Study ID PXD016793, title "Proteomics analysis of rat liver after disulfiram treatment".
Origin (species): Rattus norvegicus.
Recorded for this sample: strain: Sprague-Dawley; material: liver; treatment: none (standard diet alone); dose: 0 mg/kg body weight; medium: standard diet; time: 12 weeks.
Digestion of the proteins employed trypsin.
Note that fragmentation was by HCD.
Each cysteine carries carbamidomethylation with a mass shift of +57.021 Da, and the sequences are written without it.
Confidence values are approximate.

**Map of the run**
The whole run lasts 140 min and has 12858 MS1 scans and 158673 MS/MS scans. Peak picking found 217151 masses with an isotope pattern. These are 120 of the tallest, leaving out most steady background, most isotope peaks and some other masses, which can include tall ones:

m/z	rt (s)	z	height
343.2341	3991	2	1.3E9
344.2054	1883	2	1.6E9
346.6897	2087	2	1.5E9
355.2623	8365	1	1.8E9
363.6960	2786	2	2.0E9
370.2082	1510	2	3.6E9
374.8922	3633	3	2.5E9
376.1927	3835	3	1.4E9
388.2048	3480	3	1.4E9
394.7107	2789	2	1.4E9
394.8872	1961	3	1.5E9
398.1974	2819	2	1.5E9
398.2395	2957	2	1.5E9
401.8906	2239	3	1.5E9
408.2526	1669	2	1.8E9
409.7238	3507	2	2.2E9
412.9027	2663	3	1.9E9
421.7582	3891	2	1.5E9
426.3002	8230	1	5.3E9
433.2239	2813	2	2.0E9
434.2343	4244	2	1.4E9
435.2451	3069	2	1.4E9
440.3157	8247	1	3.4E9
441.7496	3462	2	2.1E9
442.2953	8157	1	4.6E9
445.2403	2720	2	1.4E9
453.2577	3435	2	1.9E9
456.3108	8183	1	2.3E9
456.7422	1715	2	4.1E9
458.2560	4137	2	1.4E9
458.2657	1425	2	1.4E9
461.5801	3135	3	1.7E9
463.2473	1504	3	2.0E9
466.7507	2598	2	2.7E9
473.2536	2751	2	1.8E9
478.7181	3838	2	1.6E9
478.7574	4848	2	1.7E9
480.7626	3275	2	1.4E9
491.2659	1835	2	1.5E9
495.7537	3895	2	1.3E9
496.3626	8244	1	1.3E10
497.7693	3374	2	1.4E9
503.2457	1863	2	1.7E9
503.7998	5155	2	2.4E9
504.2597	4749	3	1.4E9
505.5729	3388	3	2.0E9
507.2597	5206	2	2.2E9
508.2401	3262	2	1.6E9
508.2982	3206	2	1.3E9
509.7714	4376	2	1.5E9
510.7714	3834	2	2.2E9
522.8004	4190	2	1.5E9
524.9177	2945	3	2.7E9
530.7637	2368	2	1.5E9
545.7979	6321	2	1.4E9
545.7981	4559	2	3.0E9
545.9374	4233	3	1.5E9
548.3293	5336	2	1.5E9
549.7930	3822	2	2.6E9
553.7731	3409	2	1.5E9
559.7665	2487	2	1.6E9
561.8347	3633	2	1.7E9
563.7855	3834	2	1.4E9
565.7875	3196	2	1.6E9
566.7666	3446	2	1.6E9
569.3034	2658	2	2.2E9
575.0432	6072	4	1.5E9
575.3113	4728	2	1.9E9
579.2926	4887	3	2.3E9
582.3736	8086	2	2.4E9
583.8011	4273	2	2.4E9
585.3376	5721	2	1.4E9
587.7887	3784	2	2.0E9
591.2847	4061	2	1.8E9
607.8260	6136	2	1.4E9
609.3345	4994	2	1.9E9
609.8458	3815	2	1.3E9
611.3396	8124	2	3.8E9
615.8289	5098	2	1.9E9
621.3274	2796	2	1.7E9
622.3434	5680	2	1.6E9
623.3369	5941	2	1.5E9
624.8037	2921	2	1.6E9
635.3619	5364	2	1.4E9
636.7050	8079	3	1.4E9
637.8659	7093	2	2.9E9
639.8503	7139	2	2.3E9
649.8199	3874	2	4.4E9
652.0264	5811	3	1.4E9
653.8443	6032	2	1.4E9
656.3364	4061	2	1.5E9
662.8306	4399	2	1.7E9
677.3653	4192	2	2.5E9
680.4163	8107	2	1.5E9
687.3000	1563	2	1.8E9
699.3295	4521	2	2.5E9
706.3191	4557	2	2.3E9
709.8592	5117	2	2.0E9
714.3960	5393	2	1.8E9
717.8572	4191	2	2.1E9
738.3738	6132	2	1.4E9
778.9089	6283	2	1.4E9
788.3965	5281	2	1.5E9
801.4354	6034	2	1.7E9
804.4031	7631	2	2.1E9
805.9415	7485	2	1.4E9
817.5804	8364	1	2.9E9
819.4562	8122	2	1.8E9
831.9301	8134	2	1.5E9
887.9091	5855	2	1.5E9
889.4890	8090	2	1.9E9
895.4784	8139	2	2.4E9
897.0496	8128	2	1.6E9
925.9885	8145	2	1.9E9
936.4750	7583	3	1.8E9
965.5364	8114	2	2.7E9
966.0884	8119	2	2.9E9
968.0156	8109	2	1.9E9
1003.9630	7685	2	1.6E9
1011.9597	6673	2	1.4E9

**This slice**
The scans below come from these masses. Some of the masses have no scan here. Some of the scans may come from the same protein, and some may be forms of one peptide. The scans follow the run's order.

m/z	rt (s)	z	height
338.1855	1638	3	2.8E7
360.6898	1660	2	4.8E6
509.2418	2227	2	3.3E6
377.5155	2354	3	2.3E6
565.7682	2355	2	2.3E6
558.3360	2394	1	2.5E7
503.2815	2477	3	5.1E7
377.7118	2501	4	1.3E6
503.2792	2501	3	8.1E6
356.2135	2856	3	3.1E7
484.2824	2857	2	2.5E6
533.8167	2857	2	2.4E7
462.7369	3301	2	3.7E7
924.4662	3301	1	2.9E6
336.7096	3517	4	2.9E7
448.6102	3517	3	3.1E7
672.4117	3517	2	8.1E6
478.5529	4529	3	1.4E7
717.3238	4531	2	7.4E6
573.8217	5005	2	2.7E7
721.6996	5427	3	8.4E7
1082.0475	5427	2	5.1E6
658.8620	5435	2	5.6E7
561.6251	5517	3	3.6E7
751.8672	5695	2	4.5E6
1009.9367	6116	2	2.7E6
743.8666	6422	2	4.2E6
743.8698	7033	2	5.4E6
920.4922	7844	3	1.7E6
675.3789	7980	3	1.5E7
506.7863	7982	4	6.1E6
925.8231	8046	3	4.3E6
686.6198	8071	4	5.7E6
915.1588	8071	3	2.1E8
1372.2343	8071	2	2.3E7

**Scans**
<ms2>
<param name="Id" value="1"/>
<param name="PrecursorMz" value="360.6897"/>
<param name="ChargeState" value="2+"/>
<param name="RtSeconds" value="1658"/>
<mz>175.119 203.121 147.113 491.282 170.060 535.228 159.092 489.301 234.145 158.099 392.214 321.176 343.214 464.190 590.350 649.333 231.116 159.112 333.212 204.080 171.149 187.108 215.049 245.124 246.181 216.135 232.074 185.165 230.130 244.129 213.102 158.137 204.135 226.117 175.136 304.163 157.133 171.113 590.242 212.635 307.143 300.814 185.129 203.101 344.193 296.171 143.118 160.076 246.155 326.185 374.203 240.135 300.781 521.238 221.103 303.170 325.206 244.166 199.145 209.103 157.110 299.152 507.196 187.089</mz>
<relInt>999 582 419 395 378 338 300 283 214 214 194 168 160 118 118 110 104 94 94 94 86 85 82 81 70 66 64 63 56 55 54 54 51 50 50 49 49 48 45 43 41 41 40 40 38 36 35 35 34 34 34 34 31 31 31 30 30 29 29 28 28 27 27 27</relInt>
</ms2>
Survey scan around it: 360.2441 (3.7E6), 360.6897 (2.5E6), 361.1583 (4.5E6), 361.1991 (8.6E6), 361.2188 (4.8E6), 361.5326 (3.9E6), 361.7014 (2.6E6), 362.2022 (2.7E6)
Possible peptides: {"ACGVSVK": "95%"}
Fragment assignments:
- y1, 147.113
- y2, 246.181
- y3, 333.212
- y5, 489.301
- y6, 649.333
- b2, 232.074
- a2, 204.080

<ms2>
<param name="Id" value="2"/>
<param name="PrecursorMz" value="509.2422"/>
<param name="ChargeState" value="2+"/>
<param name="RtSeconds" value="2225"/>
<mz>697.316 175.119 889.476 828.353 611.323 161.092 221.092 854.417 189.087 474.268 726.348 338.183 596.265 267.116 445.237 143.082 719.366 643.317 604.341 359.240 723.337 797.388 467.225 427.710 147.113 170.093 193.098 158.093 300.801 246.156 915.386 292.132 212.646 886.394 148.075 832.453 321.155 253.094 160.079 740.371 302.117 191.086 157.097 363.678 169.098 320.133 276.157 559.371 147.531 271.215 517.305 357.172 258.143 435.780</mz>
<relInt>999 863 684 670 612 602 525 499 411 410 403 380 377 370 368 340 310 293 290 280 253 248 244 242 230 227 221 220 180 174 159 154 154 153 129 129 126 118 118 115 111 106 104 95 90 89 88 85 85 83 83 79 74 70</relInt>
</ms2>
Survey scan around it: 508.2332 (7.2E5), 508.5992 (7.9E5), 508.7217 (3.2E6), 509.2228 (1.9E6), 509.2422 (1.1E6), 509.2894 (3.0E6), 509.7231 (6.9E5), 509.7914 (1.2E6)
Possible peptides: {"YGADHDLAR": "99%"}
Fragment assignments:
- y1, 175.119
- y2, 246.156
- y3, 359.240
- y4, 474.268
- y5, 611.323
- y6, 726.348
- y6^2+, 363.678
- y7, 797.388
- y8, 854.417
- y8^2+, 427.710
- b2, 221.092
- b3, 292.132
- y1-17, 158.093
- a2, 193.098

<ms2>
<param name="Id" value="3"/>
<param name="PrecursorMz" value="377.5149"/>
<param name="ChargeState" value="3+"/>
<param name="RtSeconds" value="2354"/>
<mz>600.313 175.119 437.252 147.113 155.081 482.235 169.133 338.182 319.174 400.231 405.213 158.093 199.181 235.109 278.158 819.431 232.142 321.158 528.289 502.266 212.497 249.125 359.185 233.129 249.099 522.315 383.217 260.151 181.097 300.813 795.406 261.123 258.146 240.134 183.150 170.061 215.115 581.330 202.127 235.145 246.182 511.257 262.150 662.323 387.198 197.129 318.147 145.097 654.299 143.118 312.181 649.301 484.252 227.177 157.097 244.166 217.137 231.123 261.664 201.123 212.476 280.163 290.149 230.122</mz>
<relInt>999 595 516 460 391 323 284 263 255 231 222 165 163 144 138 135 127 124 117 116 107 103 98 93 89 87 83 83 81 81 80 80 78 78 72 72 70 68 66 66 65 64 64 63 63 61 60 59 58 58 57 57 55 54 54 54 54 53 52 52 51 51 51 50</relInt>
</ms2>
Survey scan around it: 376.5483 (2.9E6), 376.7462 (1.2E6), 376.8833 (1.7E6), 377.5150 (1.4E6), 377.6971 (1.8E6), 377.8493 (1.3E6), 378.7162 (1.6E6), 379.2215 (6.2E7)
Possible peptides: {"KEFPM[+15.9949]YSGR": "99%"}
Fragment assignments:
- y1, 175.119
- y2, 232.142
- y3, 319.174
- y4, 482.235
- b2, 258.146
- b3, 405.213
- b4, 502.266
- b5, 649.301
- y1-17, 158.093
- y2-17, 215.115
- y6-64, 662.323
- b2-18, 240.134
- b4-18, 484.252

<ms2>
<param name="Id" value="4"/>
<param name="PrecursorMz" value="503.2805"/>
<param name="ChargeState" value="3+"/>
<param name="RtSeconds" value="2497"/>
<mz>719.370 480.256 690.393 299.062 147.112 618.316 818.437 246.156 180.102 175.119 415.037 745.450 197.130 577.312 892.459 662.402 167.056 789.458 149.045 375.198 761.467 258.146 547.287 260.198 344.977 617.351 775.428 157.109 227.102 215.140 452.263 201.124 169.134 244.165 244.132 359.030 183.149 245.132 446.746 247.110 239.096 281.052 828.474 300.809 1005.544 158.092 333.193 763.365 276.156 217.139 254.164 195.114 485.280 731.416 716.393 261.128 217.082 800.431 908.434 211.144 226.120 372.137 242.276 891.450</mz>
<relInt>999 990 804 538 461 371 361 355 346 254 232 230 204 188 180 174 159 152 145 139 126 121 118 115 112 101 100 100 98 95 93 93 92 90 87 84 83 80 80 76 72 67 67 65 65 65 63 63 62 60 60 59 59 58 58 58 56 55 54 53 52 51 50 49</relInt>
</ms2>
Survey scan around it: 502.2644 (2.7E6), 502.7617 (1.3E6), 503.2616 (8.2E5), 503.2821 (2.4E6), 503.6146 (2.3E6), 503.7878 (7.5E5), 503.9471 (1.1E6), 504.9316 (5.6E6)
Possible peptides: {"RPPEPLVTDKEAR": "99%"}
Fragment assignments:
- y1, 175.119
- y2, 246.156
- y3, 375.198
- y5, 618.316
- y6, 719.370
- y7, 818.437
- b2, 254.164
- b4, 480.256
- b5, 577.312
- b6, 690.393
- b7, 789.458
- b9, 1005.544
- y1-18, 157.109
- y1-17, 158.092
- y4-18, 485.280
- y7-18, 800.431
- a4, 452.263
- a6, 662.402
- a7, 761.467
- PL-28 internal, 183.149
- PP internal, 195.114
- VT internal, 201.124
- PL internal, 211.144
- TD internal, 217.082
- PE internal, 227.102
- KE internal, 258.146

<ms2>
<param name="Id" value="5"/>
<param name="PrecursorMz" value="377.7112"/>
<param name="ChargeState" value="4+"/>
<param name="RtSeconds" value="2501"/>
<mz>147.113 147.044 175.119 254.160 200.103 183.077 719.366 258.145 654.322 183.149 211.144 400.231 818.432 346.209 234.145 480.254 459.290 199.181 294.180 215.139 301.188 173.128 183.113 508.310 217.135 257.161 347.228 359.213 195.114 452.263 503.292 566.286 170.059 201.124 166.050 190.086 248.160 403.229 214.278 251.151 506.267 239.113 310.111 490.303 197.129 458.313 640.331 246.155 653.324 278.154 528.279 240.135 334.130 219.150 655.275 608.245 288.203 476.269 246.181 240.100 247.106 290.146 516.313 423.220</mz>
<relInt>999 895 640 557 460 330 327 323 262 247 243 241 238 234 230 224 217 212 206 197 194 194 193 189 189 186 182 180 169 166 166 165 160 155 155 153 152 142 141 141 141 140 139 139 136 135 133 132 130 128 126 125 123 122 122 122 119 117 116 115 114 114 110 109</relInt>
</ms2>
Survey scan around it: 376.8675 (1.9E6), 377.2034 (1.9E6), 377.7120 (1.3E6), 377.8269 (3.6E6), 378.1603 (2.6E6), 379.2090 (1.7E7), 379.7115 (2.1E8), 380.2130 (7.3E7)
The same neutral mass as scan 4, in a different charge state and at about the same time. Shared peaks include that scan's b2, b4, y1, y2, y6 and y7.
Possible peptides: {"RPPEPLVTDKEAR": "99%"}
Fragment assignments:
- y1, 175.119
- y2, 246.155
- y4, 503.292
- y6, 719.366
- y7, 818.432
- b2, 254.160
- b4, 480.254
- a4, 452.263

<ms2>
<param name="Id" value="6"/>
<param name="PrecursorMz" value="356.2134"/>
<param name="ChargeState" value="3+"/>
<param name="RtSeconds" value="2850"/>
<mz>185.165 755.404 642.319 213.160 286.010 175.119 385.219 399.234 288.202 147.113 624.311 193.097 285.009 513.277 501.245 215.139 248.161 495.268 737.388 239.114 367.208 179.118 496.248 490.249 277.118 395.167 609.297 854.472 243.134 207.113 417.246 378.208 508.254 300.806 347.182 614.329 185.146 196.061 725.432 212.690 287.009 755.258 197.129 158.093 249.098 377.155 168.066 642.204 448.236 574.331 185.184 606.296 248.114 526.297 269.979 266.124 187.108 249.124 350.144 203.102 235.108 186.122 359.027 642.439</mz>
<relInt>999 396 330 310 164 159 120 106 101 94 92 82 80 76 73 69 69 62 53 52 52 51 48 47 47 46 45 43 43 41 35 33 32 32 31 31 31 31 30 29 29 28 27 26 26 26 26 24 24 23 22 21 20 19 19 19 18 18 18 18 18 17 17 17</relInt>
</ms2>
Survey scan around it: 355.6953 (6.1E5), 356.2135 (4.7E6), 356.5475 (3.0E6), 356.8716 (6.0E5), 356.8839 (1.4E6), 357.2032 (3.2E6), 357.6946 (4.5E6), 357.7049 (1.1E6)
Possible peptides: {"VLVLEQHTK": "99%"}
Fragment assignments:
- y1, 147.113
- y2, 248.161
- y3, 385.219
- y4, 513.277
- y5, 642.319
- y6, 755.404
- y6^2+, 378.208
- y7, 854.472
- b2, 213.160
- y3-18, 367.208
- y4-18, 495.268
- y4-17, 496.248
- y5-18, 624.311
- y6-18, 737.388
- a2, 185.165
- LE-28 internal, 215.139
- HT internal, 239.114
- LE internal, 243.134
- QH internal, 266.124
- EQH-18 internal, 377.155
- EQH internal, 395.167
- LEQH internal, 508.254

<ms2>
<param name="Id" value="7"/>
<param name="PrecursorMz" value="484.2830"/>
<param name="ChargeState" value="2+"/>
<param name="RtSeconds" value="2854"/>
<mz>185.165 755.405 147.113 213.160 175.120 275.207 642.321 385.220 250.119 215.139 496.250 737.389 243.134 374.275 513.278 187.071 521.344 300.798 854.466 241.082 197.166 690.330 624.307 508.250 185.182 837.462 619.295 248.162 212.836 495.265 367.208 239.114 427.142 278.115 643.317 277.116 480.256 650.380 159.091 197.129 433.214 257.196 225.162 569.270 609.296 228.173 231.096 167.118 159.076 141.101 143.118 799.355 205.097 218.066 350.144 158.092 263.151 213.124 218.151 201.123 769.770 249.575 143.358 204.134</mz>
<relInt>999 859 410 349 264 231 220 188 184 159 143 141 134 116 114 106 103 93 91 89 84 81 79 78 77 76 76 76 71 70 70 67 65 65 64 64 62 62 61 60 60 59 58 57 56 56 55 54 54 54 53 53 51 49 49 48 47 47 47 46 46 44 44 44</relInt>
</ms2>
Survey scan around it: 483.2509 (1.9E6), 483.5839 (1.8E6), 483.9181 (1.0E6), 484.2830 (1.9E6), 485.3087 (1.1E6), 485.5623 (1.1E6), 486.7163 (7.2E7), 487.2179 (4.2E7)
Compared with scan 6, this peptide measures about 99.07 Da lighter. The two peak together, so the shorter may have broken off the longer in the ion source. Recurring here: that scan's y1, y2, y3, y4, y5, y6 and y7.
Possible peptides: {"LVLEQHTK": "99%"}
Fragment assignments:
- y1, 147.113
- y2, 248.162
- y3, 385.220
- y4, 513.278
- y5, 642.321
- y6, 755.405
- y7, 854.466
- b2, 213.160
- y3-18, 367.208
- y4-18, 495.265
- y4-17, 496.250
- y5-18, 624.307
- y6-18, 737.389
- a2, 185.165
- LE-28 internal, 215.139
- HT internal, 239.114
- LE internal, 243.134
- LEQH internal, 508.250

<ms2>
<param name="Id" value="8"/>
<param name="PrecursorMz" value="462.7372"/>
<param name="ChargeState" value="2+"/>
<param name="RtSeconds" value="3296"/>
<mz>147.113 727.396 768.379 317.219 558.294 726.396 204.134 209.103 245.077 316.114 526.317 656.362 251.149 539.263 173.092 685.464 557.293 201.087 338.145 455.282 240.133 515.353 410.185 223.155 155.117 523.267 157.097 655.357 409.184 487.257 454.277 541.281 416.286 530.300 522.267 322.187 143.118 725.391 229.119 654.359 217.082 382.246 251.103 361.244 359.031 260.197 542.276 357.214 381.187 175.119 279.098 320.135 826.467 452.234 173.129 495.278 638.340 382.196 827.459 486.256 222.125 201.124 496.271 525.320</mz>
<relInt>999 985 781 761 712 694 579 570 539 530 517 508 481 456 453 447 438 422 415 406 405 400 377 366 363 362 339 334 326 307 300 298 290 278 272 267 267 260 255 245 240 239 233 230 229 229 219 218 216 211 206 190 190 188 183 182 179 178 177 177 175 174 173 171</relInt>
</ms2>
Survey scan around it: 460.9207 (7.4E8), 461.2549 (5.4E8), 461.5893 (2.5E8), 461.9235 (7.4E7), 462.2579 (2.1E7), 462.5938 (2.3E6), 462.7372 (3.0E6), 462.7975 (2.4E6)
Possible peptides: {"GVDYETLK": "90%"}
Fragment assignments:
- y1, 147.113
- y2, 260.197
- y3, 361.244
- y6, 768.379
- b2, 157.097

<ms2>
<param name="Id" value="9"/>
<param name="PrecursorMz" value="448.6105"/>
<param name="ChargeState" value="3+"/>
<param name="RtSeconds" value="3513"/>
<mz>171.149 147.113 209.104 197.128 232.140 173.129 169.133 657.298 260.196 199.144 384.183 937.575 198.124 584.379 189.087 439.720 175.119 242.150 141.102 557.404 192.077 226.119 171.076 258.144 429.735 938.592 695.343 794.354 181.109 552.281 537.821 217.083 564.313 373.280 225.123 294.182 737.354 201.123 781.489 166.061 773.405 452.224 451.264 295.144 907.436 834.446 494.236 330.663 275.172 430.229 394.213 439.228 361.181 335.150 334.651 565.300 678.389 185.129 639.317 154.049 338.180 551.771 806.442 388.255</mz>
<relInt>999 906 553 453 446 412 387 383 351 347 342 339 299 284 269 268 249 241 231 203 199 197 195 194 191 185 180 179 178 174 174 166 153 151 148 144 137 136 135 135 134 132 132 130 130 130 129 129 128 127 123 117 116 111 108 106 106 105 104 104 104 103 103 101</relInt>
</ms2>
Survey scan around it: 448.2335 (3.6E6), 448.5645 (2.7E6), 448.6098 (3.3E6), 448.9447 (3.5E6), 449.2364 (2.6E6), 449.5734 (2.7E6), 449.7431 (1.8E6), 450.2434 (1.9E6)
Possible peptides: {"VVAHGVSHAILLK": "99%"}
Fragment assignments:
- y1, 147.113
- y2, 260.196
- y3, 373.280
- y5, 557.404
- y7, 781.489
- y9, 937.575
- y10^2+, 537.821
- b2, 199.144
- b8^2+, 394.213
- b9^2+, 429.735
- a2, 171.149

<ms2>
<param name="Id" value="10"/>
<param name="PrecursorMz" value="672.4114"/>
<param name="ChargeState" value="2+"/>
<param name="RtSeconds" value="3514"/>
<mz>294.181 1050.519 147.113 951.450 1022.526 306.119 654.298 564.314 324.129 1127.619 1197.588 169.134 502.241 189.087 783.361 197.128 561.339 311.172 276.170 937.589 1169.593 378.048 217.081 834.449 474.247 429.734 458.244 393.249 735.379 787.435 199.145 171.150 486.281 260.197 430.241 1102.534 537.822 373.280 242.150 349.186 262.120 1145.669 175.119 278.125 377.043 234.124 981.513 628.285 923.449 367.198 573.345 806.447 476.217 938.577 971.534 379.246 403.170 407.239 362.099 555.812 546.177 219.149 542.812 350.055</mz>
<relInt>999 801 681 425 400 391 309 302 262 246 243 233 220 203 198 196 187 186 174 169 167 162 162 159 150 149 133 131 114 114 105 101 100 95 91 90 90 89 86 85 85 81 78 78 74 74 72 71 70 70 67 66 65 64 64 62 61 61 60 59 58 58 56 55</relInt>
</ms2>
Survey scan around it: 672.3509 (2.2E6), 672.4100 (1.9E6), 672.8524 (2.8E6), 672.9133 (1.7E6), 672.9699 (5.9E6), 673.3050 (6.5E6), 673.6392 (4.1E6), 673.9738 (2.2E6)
The same neutral mass as scan 9, at another charge and at about the same time. The peaks in common include scan 9's b2, b9^2+, y1, y2, y3, y9 and y10^2+.
Possible peptides: {"VVAHGVSHAILLK": "99%"}
Fragment assignments:
- y1, 147.113
- y2, 260.197
- y3, 373.280
- y9, 937.589
- y10^2+, 537.822
- y11, 1145.669
- y11^2+, 573.345
- b2, 199.145
- b4, 407.239
- b8, 787.435
- b9^2+, 429.734
- b10, 971.534
- b10^2+, 486.281
- b11^2+, 542.812
- a2, 171.150
- a4, 379.246

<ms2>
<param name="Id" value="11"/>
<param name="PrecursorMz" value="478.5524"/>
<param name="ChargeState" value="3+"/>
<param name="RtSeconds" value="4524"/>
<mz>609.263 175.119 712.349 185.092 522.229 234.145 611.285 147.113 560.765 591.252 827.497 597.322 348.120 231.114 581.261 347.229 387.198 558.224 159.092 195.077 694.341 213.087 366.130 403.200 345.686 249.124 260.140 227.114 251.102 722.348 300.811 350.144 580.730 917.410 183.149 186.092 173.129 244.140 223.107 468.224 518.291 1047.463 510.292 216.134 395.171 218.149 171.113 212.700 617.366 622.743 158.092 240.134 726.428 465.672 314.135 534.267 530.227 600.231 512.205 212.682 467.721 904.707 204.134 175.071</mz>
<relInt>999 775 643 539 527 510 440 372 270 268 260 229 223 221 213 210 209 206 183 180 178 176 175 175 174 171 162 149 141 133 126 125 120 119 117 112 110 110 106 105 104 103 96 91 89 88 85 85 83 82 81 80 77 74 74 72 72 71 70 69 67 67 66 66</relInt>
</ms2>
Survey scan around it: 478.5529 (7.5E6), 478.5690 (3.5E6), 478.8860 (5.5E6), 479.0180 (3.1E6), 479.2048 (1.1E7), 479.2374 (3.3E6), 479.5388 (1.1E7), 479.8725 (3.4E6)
Possible peptides: {"DPTWEDRFPDR": "99%"}
Fragment assignments:
- y1, 175.119
- y3, 387.198
- y4, 534.267
- y5^2+, 345.686
- y6^2+, 403.200
- y7^2+, 467.721
- y8^2+, 560.765
- y9^2+, 611.285
- b2, 213.087
- b3, 314.135
- y1-17, 158.092
- y7-17, 917.410
- b2-18, 195.077
- a2, 185.092
- imm(W), 159.092
Likely also present: SRYDSIDSYLSK, charge 3, m/z 478.57; its peaks: y1 147.113, y2 234.145, b2 244.140, y3 347.229, y4 510.292, b4 522.229, y5 597.322, b5 609.263, y6 712.349, b6 722.348

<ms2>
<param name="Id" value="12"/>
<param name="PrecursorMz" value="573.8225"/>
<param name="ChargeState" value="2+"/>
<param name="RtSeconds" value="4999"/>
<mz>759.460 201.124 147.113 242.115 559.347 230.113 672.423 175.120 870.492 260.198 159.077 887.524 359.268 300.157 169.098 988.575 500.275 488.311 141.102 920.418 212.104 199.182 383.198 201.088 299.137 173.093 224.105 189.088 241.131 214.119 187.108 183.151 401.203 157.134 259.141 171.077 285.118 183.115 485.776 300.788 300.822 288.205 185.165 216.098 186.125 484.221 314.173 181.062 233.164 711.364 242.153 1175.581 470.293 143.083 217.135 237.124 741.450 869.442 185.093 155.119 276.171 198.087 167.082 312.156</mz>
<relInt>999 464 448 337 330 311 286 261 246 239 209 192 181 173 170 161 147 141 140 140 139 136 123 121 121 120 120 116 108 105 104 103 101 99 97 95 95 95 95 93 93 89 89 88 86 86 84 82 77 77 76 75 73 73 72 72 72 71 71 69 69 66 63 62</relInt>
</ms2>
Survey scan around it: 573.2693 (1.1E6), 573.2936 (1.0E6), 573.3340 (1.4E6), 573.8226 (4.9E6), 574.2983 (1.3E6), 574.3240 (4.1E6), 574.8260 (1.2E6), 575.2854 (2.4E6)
Possible peptides: {"ASTQSLAEVLK": "99%"}
Fragment assignments:
- y1, 147.113
- y2, 260.198
- y3, 359.268
- y4, 488.311
- y5, 559.347
- y6, 672.423
- y7, 759.460
- y8, 887.524
- y9, 988.575
- b2, 159.077
- y4-18, 470.293
- y7-18, 741.450
- y8-17, 870.492
- y9-18^2+, 485.776
- b3-18, 242.115
- b9-18, 869.442
- ST-18 internal, 171.077
- AE-28 internal, 173.093
- SL-18 internal, 183.115
- ST internal, 189.088
- QS-18 internal, 198.087
- AE internal, 201.088
- SL internal, 201.124
- TQ-18 internal, 212.104
- QS internal, 216.098
- TQ internal, 230.113
- AEV internal, 300.157
- LAE internal, 314.173
- SLAE internal, 401.203

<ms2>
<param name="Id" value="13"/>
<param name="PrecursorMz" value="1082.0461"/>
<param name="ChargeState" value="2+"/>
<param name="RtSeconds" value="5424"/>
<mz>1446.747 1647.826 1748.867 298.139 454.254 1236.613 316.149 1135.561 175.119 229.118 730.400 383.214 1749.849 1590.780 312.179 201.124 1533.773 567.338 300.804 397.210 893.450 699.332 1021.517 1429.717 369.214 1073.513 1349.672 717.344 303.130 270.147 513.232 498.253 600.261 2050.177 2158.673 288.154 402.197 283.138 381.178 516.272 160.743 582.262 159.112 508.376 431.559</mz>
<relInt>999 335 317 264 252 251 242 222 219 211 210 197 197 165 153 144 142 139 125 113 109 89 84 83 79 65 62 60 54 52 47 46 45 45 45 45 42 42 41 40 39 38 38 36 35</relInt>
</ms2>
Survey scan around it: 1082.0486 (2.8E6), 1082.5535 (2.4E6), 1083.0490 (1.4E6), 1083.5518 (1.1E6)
Possible peptides: {"VESVTGGSPLTNQYYLAAHR": "99%"}
Fragment assignments:
- y1, 175.119
- y2, 312.179
- y3, 383.214
- y4, 454.254
- y5, 567.338
- y6, 730.400
- y7, 893.450
- y8, 1021.517
- y9, 1135.561
- y10, 1236.613
- y11, 1349.672
- y12, 1446.747
- y13, 1533.773
- y14, 1590.780
- y15, 1647.826
- y16, 1748.867
- b2, 229.118
- b3, 316.149
- b5, 516.272
- b8, 717.344
- y12-17, 1429.717
- b3-18, 298.139
- b4-18, 397.210
- b5-18, 498.253
- b8-18, 699.332
- a2, 201.124
- a3, 288.154
- prec-17^2+, 1073.513
- TGGS internal, 303.130

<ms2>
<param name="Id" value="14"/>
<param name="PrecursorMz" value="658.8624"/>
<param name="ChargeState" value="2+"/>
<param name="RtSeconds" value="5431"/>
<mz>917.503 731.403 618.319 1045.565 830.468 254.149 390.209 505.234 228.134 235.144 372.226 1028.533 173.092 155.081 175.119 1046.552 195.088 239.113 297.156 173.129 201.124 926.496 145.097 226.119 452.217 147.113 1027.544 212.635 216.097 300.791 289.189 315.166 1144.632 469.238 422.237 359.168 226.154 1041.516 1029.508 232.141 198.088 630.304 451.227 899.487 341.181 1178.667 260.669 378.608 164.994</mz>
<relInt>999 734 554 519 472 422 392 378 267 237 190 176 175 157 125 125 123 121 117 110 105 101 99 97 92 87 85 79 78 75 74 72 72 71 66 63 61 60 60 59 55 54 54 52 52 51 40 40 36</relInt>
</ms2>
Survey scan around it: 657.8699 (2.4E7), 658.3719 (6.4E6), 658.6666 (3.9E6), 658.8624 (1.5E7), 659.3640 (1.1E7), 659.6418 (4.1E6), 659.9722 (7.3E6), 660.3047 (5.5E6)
Possible peptides: {"ATVQSVLLDSAGR": "99%"}
Fragment assignments:
- y1, 175.119
- y2, 232.141
- y4, 390.209
- y5, 505.234
- y6, 618.319
- y7, 731.403
- y8, 830.468
- y9, 917.503
- y10, 1045.565
- y11, 1144.632
- b2, 173.092
- y9-18, 899.487
- y10-18, 1027.544
- y10-17, 1028.533
- b2-18, 155.081
- b3-18, 254.149
- b5-18, 469.238
- a2, 145.097
- TV-28 internal, 173.129
- QS-18 internal, 198.088
- TV internal, 201.124
- QS internal, 216.097
- VQ internal, 228.134
- VQS-18 internal, 297.156
- VQS internal, 315.166

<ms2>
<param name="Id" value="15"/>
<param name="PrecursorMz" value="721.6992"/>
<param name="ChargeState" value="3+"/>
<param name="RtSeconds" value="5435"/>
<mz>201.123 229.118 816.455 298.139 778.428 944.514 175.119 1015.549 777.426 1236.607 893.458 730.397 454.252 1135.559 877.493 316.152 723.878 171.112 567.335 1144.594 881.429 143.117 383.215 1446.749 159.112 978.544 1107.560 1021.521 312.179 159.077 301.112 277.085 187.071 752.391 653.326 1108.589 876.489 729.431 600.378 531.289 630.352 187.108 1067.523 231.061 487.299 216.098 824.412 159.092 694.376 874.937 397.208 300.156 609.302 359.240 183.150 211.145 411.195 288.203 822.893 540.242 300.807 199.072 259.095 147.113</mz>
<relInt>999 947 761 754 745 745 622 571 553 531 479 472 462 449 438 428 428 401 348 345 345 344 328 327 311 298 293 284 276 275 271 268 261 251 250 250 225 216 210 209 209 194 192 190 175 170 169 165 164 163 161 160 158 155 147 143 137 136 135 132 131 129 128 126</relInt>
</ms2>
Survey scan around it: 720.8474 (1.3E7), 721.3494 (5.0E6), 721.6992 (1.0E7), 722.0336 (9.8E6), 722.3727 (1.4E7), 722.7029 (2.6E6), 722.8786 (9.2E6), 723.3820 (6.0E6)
The same neutral mass as scan 13, in a different charge state and at about the same time. The peaks in common include scan 13's y4, y5, y6, y7, y8, y9, y10 and y12.
Possible peptides: {"VESVTGGSPLTNQYYLAAHR": "99%"}
Fragment assignments:
- y1, 175.119
- y2, 312.179
- y3, 383.215
- y4, 454.252
- y5, 567.335
- y6, 730.397
- y7, 893.458
- y8, 1021.521
- y9, 1135.559
- y10, 1236.607
- y12, 1446.749
- y12^2+, 723.878
- y15^2+, 824.412
- y16^2+, 874.937
- b2, 229.118
- b3, 316.152
- b3-18, 298.139
- b4-18, 397.208
- a2, 201.123
- TG internal, 159.077
- SV-28 internal, 159.112
- PL-28 internal, 183.150
- SV internal, 187.108
- PL internal, 211.145
- TN internal, 216.098
Likely also present: GLEEAQSEIQALR, charge 2, m/z 722.38; its peaks: b2 171.112, y2 288.203, b3 300.156, y3 359.240, y4 487.299, y5 600.378, y7 816.455, y8 944.514, y9 1015.549, y10 1144.594

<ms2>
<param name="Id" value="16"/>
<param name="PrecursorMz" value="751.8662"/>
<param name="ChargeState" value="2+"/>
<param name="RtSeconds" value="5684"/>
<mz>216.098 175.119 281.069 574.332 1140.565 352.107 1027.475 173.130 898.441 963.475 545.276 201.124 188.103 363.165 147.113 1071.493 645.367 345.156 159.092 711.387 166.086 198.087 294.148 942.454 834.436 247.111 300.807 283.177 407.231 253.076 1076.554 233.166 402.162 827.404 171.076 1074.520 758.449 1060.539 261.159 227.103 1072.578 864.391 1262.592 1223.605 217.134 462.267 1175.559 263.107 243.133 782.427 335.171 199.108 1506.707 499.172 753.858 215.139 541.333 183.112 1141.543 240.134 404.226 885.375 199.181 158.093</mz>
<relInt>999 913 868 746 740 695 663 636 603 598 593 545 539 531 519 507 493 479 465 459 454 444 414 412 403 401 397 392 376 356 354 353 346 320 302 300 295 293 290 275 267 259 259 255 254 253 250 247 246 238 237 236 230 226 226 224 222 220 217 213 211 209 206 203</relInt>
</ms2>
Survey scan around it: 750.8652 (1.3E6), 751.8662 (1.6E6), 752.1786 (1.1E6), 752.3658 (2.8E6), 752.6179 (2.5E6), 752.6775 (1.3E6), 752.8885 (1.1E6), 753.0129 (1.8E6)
Possible peptides: {"NTFLEASM[+15.9949]SVIM[+15.9949]K": "99%"}
Fragment assignments:
- y1, 147.113
- y2, 294.148
- y3, 407.231
- y7, 827.404
- y8, 898.441
- y9, 1027.475
- y10, 1140.565
- b2, 216.098
- b3, 363.165
- y8-64, 834.436
- y9-64, 963.475
- b2-18, 198.087
- b3-18, 345.156
- a2, 188.103
- a3, 335.171

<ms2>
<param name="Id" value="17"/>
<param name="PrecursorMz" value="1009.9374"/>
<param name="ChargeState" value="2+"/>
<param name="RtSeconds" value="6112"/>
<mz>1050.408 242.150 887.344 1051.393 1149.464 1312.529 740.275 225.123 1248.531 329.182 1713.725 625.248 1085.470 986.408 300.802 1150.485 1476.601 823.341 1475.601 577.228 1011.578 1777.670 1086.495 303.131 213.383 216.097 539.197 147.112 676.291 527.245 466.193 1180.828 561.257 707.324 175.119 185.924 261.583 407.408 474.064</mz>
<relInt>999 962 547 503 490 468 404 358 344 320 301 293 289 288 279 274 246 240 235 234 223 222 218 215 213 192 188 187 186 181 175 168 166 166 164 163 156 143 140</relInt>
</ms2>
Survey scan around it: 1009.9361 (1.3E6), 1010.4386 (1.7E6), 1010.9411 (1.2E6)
Possible peptides: {"LQSTNYYVYFDTDM[+15.9949]DK": "99%"}
Fragment assignments:
- y1, 147.112
- y5, 625.248
- y6, 740.275
- y7, 887.344
- y8, 1050.408
- y9, 1149.464
- y10, 1312.529
- y11, 1475.601
- b2, 242.150
- b3, 329.182
- y7-64, 823.341
- y8-64, 986.408
- y9-64, 1085.470
- y14-64, 1713.725
- b2-17, 225.123
- b5-17, 527.245
- QS internal, 216.097
- STN internal, 303.131
- STNY internal, 466.193
- y11 isotope, 1476.601

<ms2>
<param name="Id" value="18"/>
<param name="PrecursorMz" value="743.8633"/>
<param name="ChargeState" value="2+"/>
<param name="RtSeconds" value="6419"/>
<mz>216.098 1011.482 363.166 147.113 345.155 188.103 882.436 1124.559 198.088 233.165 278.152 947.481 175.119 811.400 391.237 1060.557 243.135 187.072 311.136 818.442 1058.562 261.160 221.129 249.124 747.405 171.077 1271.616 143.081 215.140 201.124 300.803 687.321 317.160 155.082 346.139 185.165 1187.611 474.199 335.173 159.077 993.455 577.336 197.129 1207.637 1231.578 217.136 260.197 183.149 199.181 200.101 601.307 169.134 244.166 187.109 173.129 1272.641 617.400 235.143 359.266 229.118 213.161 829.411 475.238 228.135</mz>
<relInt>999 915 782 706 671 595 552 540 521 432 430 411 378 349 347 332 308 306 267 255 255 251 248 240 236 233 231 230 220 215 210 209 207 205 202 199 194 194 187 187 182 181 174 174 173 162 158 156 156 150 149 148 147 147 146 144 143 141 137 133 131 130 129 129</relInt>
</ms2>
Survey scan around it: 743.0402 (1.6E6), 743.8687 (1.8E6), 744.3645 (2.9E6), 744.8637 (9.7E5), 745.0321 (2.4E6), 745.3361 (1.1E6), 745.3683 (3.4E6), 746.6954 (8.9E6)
Against scan 16, the neutral mass is about 16.01 Da lighter. Shared peaks include that scan's b2, b3 and y1. Moved by the same mass: scan 16's y7 to 811.400, y8 to 882.436, y9 to 1011.482, y10 to 1124.559.
Possible peptides: {"NTFLEASM[+15.9949]SVIMK": "90%"}
Fragment assignments:
- y1, 147.113
- y2, 278.152
- y3, 391.237
- y5, 577.336
- y7, 811.400
- y8, 882.436
- y9, 1011.482
- y10, 1124.559
- y11, 1271.616
- b2, 216.098
- b3, 363.166
- y7-64, 747.405
- y8-64, 818.442
- y9-64, 947.481
- y11-64, 1207.637
- b2-18, 198.088
- b3-18, 345.155
- b3-17, 346.139
- a2, 188.103
- a3, 335.173
- AS internal, 159.077
- SV internal, 187.109
- LE-28 internal, 215.140
- TF-28 internal, 221.129
- FL-28 internal, 233.165
- LE internal, 243.135
- TF internal, 249.124
- FL internal, 261.160

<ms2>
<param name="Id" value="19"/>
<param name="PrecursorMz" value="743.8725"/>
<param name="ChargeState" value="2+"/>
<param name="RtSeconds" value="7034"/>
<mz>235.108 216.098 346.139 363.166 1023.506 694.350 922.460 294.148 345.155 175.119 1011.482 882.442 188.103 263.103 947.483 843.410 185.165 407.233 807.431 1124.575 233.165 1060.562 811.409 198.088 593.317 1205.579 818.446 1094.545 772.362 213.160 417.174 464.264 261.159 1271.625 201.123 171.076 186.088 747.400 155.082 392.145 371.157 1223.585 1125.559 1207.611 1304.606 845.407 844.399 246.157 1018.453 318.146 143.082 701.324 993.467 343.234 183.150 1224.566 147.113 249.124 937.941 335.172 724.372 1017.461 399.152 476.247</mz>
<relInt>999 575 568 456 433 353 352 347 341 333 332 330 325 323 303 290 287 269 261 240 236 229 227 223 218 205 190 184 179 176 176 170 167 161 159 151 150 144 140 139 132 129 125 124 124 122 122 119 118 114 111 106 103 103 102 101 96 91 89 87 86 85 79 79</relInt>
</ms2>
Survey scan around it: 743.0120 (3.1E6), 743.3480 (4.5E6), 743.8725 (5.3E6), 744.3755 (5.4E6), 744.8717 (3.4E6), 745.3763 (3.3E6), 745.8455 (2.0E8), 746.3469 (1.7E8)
The same precursor as scan 18, but 10 min later. A modification may sit on another residue here, which would move the fragments between the two sites. Recurring here: that scan's b2, b3, y1, y7, y8, y9, y10 and y11.
Possible peptides: {"NTFLEASMSVIM[+15.9949]K": "90%"}
Fragment assignments:
- y1, 147.113
- y2, 294.148
- y3, 407.233
- y6, 724.372
- y7, 811.409
- y8, 882.442
- y9, 1011.482
- y10, 1124.575
- y11, 1271.625
- b2, 216.098
- b3, 363.166
- b4, 476.247
- y3-64, 343.234
- y8-64, 818.446
- y9-64, 947.483
- y9-18, 993.467
- b2-18, 198.088
- b3-18, 345.155
- b3-17, 346.139
- a2, 188.103
- a3, 335.172
- MSV internal, 318.146

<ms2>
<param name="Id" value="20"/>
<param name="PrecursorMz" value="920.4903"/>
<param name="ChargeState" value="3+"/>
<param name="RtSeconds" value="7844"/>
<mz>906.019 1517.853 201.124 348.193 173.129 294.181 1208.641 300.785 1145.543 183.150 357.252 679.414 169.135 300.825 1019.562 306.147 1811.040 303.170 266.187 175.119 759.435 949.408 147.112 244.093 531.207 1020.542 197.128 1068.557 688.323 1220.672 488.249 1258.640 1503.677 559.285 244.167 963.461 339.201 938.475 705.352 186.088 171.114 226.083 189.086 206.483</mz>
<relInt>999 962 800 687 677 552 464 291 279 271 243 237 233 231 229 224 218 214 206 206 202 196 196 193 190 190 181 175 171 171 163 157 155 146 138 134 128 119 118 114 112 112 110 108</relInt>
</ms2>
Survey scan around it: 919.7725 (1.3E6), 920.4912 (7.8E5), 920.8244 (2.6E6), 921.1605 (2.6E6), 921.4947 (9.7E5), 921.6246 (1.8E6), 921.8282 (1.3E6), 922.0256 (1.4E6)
Possible peptides: {"SLFASAENEPPVPLVGNW[+15.9949]RPPQPIK": "35%"}
Fragment assignments:
- y1, 147.112
- y3, 357.252
- y6, 679.414
- y10, 1208.641
- y13, 1517.853
- y13^2+, 759.435
- y16, 1811.040
- y16^2+, 906.019
- b2, 201.124
- b3, 348.193
- b9, 949.408
- y8-17, 1020.542
- b5-18, 488.249
- b6-18, 559.285
- b7-18, 688.323
- a2, 173.129
- PV-28 internal, 169.135
- PV internal, 197.128
- EN-18 internal, 226.083
- EN internal, 244.093
- PPV internal, 294.181
- FAS internal, 306.147
- QPI internal, 339.201

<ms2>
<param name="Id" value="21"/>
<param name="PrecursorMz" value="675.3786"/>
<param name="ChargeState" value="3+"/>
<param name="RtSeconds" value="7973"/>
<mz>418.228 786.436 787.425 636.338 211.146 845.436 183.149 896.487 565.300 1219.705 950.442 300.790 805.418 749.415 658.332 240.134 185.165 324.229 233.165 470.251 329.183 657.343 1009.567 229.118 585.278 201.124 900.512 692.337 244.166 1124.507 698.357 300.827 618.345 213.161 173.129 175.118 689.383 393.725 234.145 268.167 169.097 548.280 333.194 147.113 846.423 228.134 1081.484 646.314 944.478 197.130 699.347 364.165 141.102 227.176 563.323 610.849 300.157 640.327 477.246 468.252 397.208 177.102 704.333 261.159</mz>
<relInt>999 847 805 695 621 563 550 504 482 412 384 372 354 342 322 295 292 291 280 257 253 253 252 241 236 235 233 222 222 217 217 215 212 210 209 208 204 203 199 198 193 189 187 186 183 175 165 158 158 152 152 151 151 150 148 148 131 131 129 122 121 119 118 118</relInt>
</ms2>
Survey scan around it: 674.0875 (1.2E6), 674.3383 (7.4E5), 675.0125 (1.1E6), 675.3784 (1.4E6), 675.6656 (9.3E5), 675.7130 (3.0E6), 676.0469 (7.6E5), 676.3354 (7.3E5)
Possible peptides: {"EKAPEHIPLLFIAFPSSK": "99%"}
Fragment assignments:
- y1, 147.113
- y2, 234.145
- y4, 418.228
- y5, 565.300
- y6, 636.338
- y7, 749.415
- y8, 896.487
- y9, 1009.567
- y11, 1219.705
- b3, 329.183
- b6, 692.337
- b7, 805.418
- y5-17, 548.280
- b2-18, 240.134
- IPL internal, 324.229
- PEHI internal, 477.246
Likely also present: KYDVDTLDMVFLDHWK, charge 3, m/z 675.67; its peaks: y2 333.194, y3 470.251, y4 585.278, y5 698.357, y6 845.436, b8 950.442, b9 1081.484

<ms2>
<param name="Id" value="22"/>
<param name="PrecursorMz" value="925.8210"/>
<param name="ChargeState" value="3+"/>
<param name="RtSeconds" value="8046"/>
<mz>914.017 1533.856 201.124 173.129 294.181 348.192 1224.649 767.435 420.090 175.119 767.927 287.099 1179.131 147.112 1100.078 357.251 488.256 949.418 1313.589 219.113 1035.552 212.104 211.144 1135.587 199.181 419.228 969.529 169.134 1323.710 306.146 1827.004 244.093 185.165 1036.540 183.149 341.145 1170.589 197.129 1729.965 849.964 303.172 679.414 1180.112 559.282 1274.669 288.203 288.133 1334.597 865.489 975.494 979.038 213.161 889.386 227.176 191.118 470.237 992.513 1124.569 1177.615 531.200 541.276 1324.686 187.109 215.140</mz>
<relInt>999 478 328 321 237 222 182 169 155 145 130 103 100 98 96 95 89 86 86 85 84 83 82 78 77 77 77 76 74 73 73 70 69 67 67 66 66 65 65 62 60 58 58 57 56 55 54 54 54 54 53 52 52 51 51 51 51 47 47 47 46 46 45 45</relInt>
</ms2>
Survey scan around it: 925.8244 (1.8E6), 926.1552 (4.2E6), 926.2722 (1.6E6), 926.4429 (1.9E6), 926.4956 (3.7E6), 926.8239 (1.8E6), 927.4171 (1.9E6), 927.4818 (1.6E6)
Possible peptides: {"SLFASAENEPPVPLVGNW[+31.9898]RPPQPIK": "85%"}
Fragment assignments:
- y1, 147.112
- y3, 357.251
- y6, 679.414
- y10, 1224.649
- y11, 1323.710
- y13, 1533.856
- y13^2+, 767.435
- y15, 1729.965
- y15^2+, 865.489
- y16, 1827.004
- y16^2+, 914.017
- y18^2+, 1035.552
- y19^2+, 1100.078
- y20^2+, 1135.587
- y21^2+, 1179.131
- b2, 201.124
- b3, 348.192
- b4, 419.228
- b9, 949.418
- y8-17, 1036.540
- y17-18^2+, 969.529
- y21-17^2+, 1170.589
- b5-18, 488.256
- b6-18, 559.282
- a2, 173.129
- PV-28 internal, 169.134
- PL-28 internal, 183.149
- LV-28 internal, 185.165
- FA-28 internal, 191.118
- PV internal, 197.129
- PL internal, 211.144
- LV internal, 213.161
- FA internal, 219.113
- EN internal, 244.093
- FAS-18 internal, 288.133
- PPV internal, 294.181
- FAS internal, 306.146
- NEP internal, 341.145

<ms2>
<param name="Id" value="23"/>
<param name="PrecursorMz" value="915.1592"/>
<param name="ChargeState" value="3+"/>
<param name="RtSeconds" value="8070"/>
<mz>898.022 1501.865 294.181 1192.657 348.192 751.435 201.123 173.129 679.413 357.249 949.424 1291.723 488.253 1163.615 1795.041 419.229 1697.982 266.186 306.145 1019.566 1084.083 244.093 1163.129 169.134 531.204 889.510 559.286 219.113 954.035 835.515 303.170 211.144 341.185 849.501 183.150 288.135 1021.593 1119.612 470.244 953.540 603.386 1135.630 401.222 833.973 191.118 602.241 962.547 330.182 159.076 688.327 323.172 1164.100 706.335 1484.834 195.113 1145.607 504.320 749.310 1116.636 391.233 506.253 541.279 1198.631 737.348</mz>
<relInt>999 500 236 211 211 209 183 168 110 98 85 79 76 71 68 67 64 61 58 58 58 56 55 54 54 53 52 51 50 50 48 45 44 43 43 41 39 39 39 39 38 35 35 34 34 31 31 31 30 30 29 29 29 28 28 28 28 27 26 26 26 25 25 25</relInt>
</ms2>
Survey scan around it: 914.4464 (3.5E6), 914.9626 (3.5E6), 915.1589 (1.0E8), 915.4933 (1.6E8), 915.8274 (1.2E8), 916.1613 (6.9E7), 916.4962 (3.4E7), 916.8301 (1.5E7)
Against scan 22, this peptide measures about 31.99 Da lighter. Recurring here: scan 22's b2, b3, b4, b9, y3 and y6. Shifted by that mass, divided by the ion's charge: that scan's y10 to 1192.657, y11 to 1291.723, y13 to 1501.865, y13^2+ to 751.435, y15 to 1697.982.
Possible peptides: {"SLFASAENEPPVPLVGNWRPPQPIK": "99%"}
Fragment assignments:
- y3, 357.249
- y6, 679.413
- y7, 835.515
- y8, 1021.593
- y9, 1135.630
- y10, 1192.657
- y11, 1291.723
- y13, 1501.865
- y13^2+, 751.435
- y15, 1697.982
- y15^2+, 849.501
- y16, 1795.041
- y16^2+, 898.022
- y17^2+, 962.547
- y18^2+, 1019.566
- y19^2+, 1084.083
- y20^2+, 1119.612
- y21^2+, 1163.129
- y22^2+, 1198.631
- b2, 201.123
- b3, 348.192
- b4, 419.229
- b7, 706.335
- b9, 949.424
- y13-17, 1484.834
- y16-17^2+, 889.510
- y17-18^2+, 953.540
- y17-17^2+, 954.035
- b3-18, 330.182
- b4-18, 401.222
- b5-18, 488.253
- b6-18, 559.286
- b7-18, 688.327
- a2, 173.129
- a4, 391.233
- AS internal, 159.076
- PL-28 internal, 183.150
- FA-28 internal, 191.118
- PP internal, 195.113
- PL internal, 211.144
- FA internal, 219.113
- EN internal, 244.093
- FAS-18 internal, 288.135
- PPV internal, 294.181
- FAS internal, 306.145
- PPQ internal, 323.172
- PPVPL internal, 504.320
- PPVPLV internal, 603.386

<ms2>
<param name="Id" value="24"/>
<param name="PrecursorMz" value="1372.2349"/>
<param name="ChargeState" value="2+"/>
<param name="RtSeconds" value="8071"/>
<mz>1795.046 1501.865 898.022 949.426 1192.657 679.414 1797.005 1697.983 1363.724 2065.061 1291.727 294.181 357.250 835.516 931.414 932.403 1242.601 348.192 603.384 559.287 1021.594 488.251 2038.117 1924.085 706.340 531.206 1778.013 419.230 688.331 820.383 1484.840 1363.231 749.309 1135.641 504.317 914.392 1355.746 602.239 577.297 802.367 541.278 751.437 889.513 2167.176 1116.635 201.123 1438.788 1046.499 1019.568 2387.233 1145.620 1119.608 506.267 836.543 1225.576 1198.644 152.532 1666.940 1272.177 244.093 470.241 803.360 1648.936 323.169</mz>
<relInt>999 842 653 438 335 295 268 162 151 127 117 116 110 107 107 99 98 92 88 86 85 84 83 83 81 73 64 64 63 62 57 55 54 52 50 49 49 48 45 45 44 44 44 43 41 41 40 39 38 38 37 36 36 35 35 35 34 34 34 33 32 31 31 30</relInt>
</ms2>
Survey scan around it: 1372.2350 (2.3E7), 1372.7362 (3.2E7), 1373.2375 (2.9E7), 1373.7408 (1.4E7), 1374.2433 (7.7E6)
Same neutral mass as scan 23, at another charge and at about the same time. Shared peaks include that scan's y13, y13^2+, y15, y16, y16^2+, y18^2+, y20^2+ and y22^2+.
Possible peptides: {"SLFASAENEPPVPLVGNWRPPQPIK": "99%"}
Fragment assignments:
- y3, 357.250
- y6, 679.414
- y7, 835.516
- y8, 1021.594
- y9, 1135.641
- y10, 1192.657
- y11, 1291.727
- y13, 1501.865
- y13^2+, 751.437
- y15, 1697.983
- y16, 1795.046
- y16^2+, 898.022
- y17, 1924.085
- y18, 2038.117
- y18^2+, 1019.568
- y19, 2167.176
- y20^2+, 1119.608
- y22^2+, 1198.644
- y23^2+, 1272.177
- b2, 201.123
- b3, 348.192
- b4, 419.230
- b5, 506.267
- b6, 577.297
- b7, 706.340
- b8, 820.383
- b9, 949.426
- b12, 1242.601
- b19, 2065.061
- b22, 2387.233
- y13-17, 1484.840
- y16-17, 1778.013
- y16-17^2+, 889.513
- b5-18, 488.251
- b6-18, 559.287
- b7-18, 688.331
- b8-18, 802.367
- b8-17, 803.360
- b9-18, 931.414
- b9-17, 932.403
- b12-17, 1225.576
- prec-18^2+, 1363.231
- prec-17^2+, 1363.724
- EN internal, 244.093
- PPV internal, 294.181
- PPQ internal, 323.169
- PPVPL internal, 504.317
- PPVPLV internal, 603.384

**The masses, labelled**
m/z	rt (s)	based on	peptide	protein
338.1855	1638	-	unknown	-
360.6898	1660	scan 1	ACGVSVK	Retsat
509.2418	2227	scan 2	YGADHDLAR	Retsat
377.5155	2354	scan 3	KEFPM[+15.9949]YSGR	Retsat
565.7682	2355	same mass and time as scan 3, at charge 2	KEFPM[+15.9949]YSGR	Retsat
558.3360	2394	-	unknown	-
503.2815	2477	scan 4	RPPEPLVTDKEAR	Retsat
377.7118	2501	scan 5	RPPEPLVTDKEAR	Retsat
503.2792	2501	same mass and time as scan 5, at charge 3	RPPEPLVTDKEAR	Retsat
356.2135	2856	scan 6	VLVLEQHTK	Retsat
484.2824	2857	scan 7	LVLEQHTK	Retsat
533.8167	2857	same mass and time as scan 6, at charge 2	VLVLEQHTK	Retsat
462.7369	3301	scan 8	GVDYETLK	Retsat
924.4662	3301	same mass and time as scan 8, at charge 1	GVDYETLK	Retsat
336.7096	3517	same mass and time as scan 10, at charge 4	VVAHGVSHAILLK	Retsat
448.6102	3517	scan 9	VVAHGVSHAILLK	Retsat
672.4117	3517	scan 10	VVAHGVSHAILLK	Retsat
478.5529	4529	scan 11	DPTWEDRFPDR	Retsat
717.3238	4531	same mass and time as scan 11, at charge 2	DPTWEDRFPDR	Retsat
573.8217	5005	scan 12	ASTQSLAEVLK	Retsat
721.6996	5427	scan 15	VESVTGGSPLTNQYYLAAHR	Retsat
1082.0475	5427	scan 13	VESVTGGSPLTNQYYLAAHR	Retsat
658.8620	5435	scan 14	ATVQSVLLDSAGR	Retsat
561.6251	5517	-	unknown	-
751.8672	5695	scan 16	NTFLEASM[+15.9949]SVIM[+15.9949]K	a variant or close relative of Retsat
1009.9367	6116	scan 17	LQSTNYYVYFDTDM[+15.9949]DK	Retsat
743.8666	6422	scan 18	NTFLEASM[+15.9949]SVIMK	a variant or close relative of Retsat
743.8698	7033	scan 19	NTFLEASMSVIM[+15.9949]K	a variant or close relative of Retsat
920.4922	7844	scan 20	SLFASAENEPPVPLVGNW[+15.9949]RPPQPIK (only a guess)	Ca3, if the peptide is right
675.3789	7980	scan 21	EKAPEHIPLLFIAFPSSK	a variant or close relative of Retsat
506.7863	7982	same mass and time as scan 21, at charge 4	EKAPEHIPLLFIAFPSSK	a variant or close relative of Retsat
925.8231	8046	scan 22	SLFASAENEPPVPLVGNW[+31.9898]RPPQPIK	Ca3
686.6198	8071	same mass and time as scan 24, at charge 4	SLFASAENEPPVPLVGNWRPPQPIK	Ca3
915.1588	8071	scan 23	SLFASAENEPPVPLVGNWRPPQPIK	Ca3
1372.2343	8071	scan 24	SLFASAENEPPVPLVGNWRPPQPIK	Ca3

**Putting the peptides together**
- Scans 1, 2, 3, 4, 5, 6, 7, 8, 9, 10, 11, 12, 13, 14, 15, 16, 17, 18, 19 and 21: 15 peptides of All-trans-retinol 13,14-reductase (Retsat, Q8VHE9) or of its close relatives.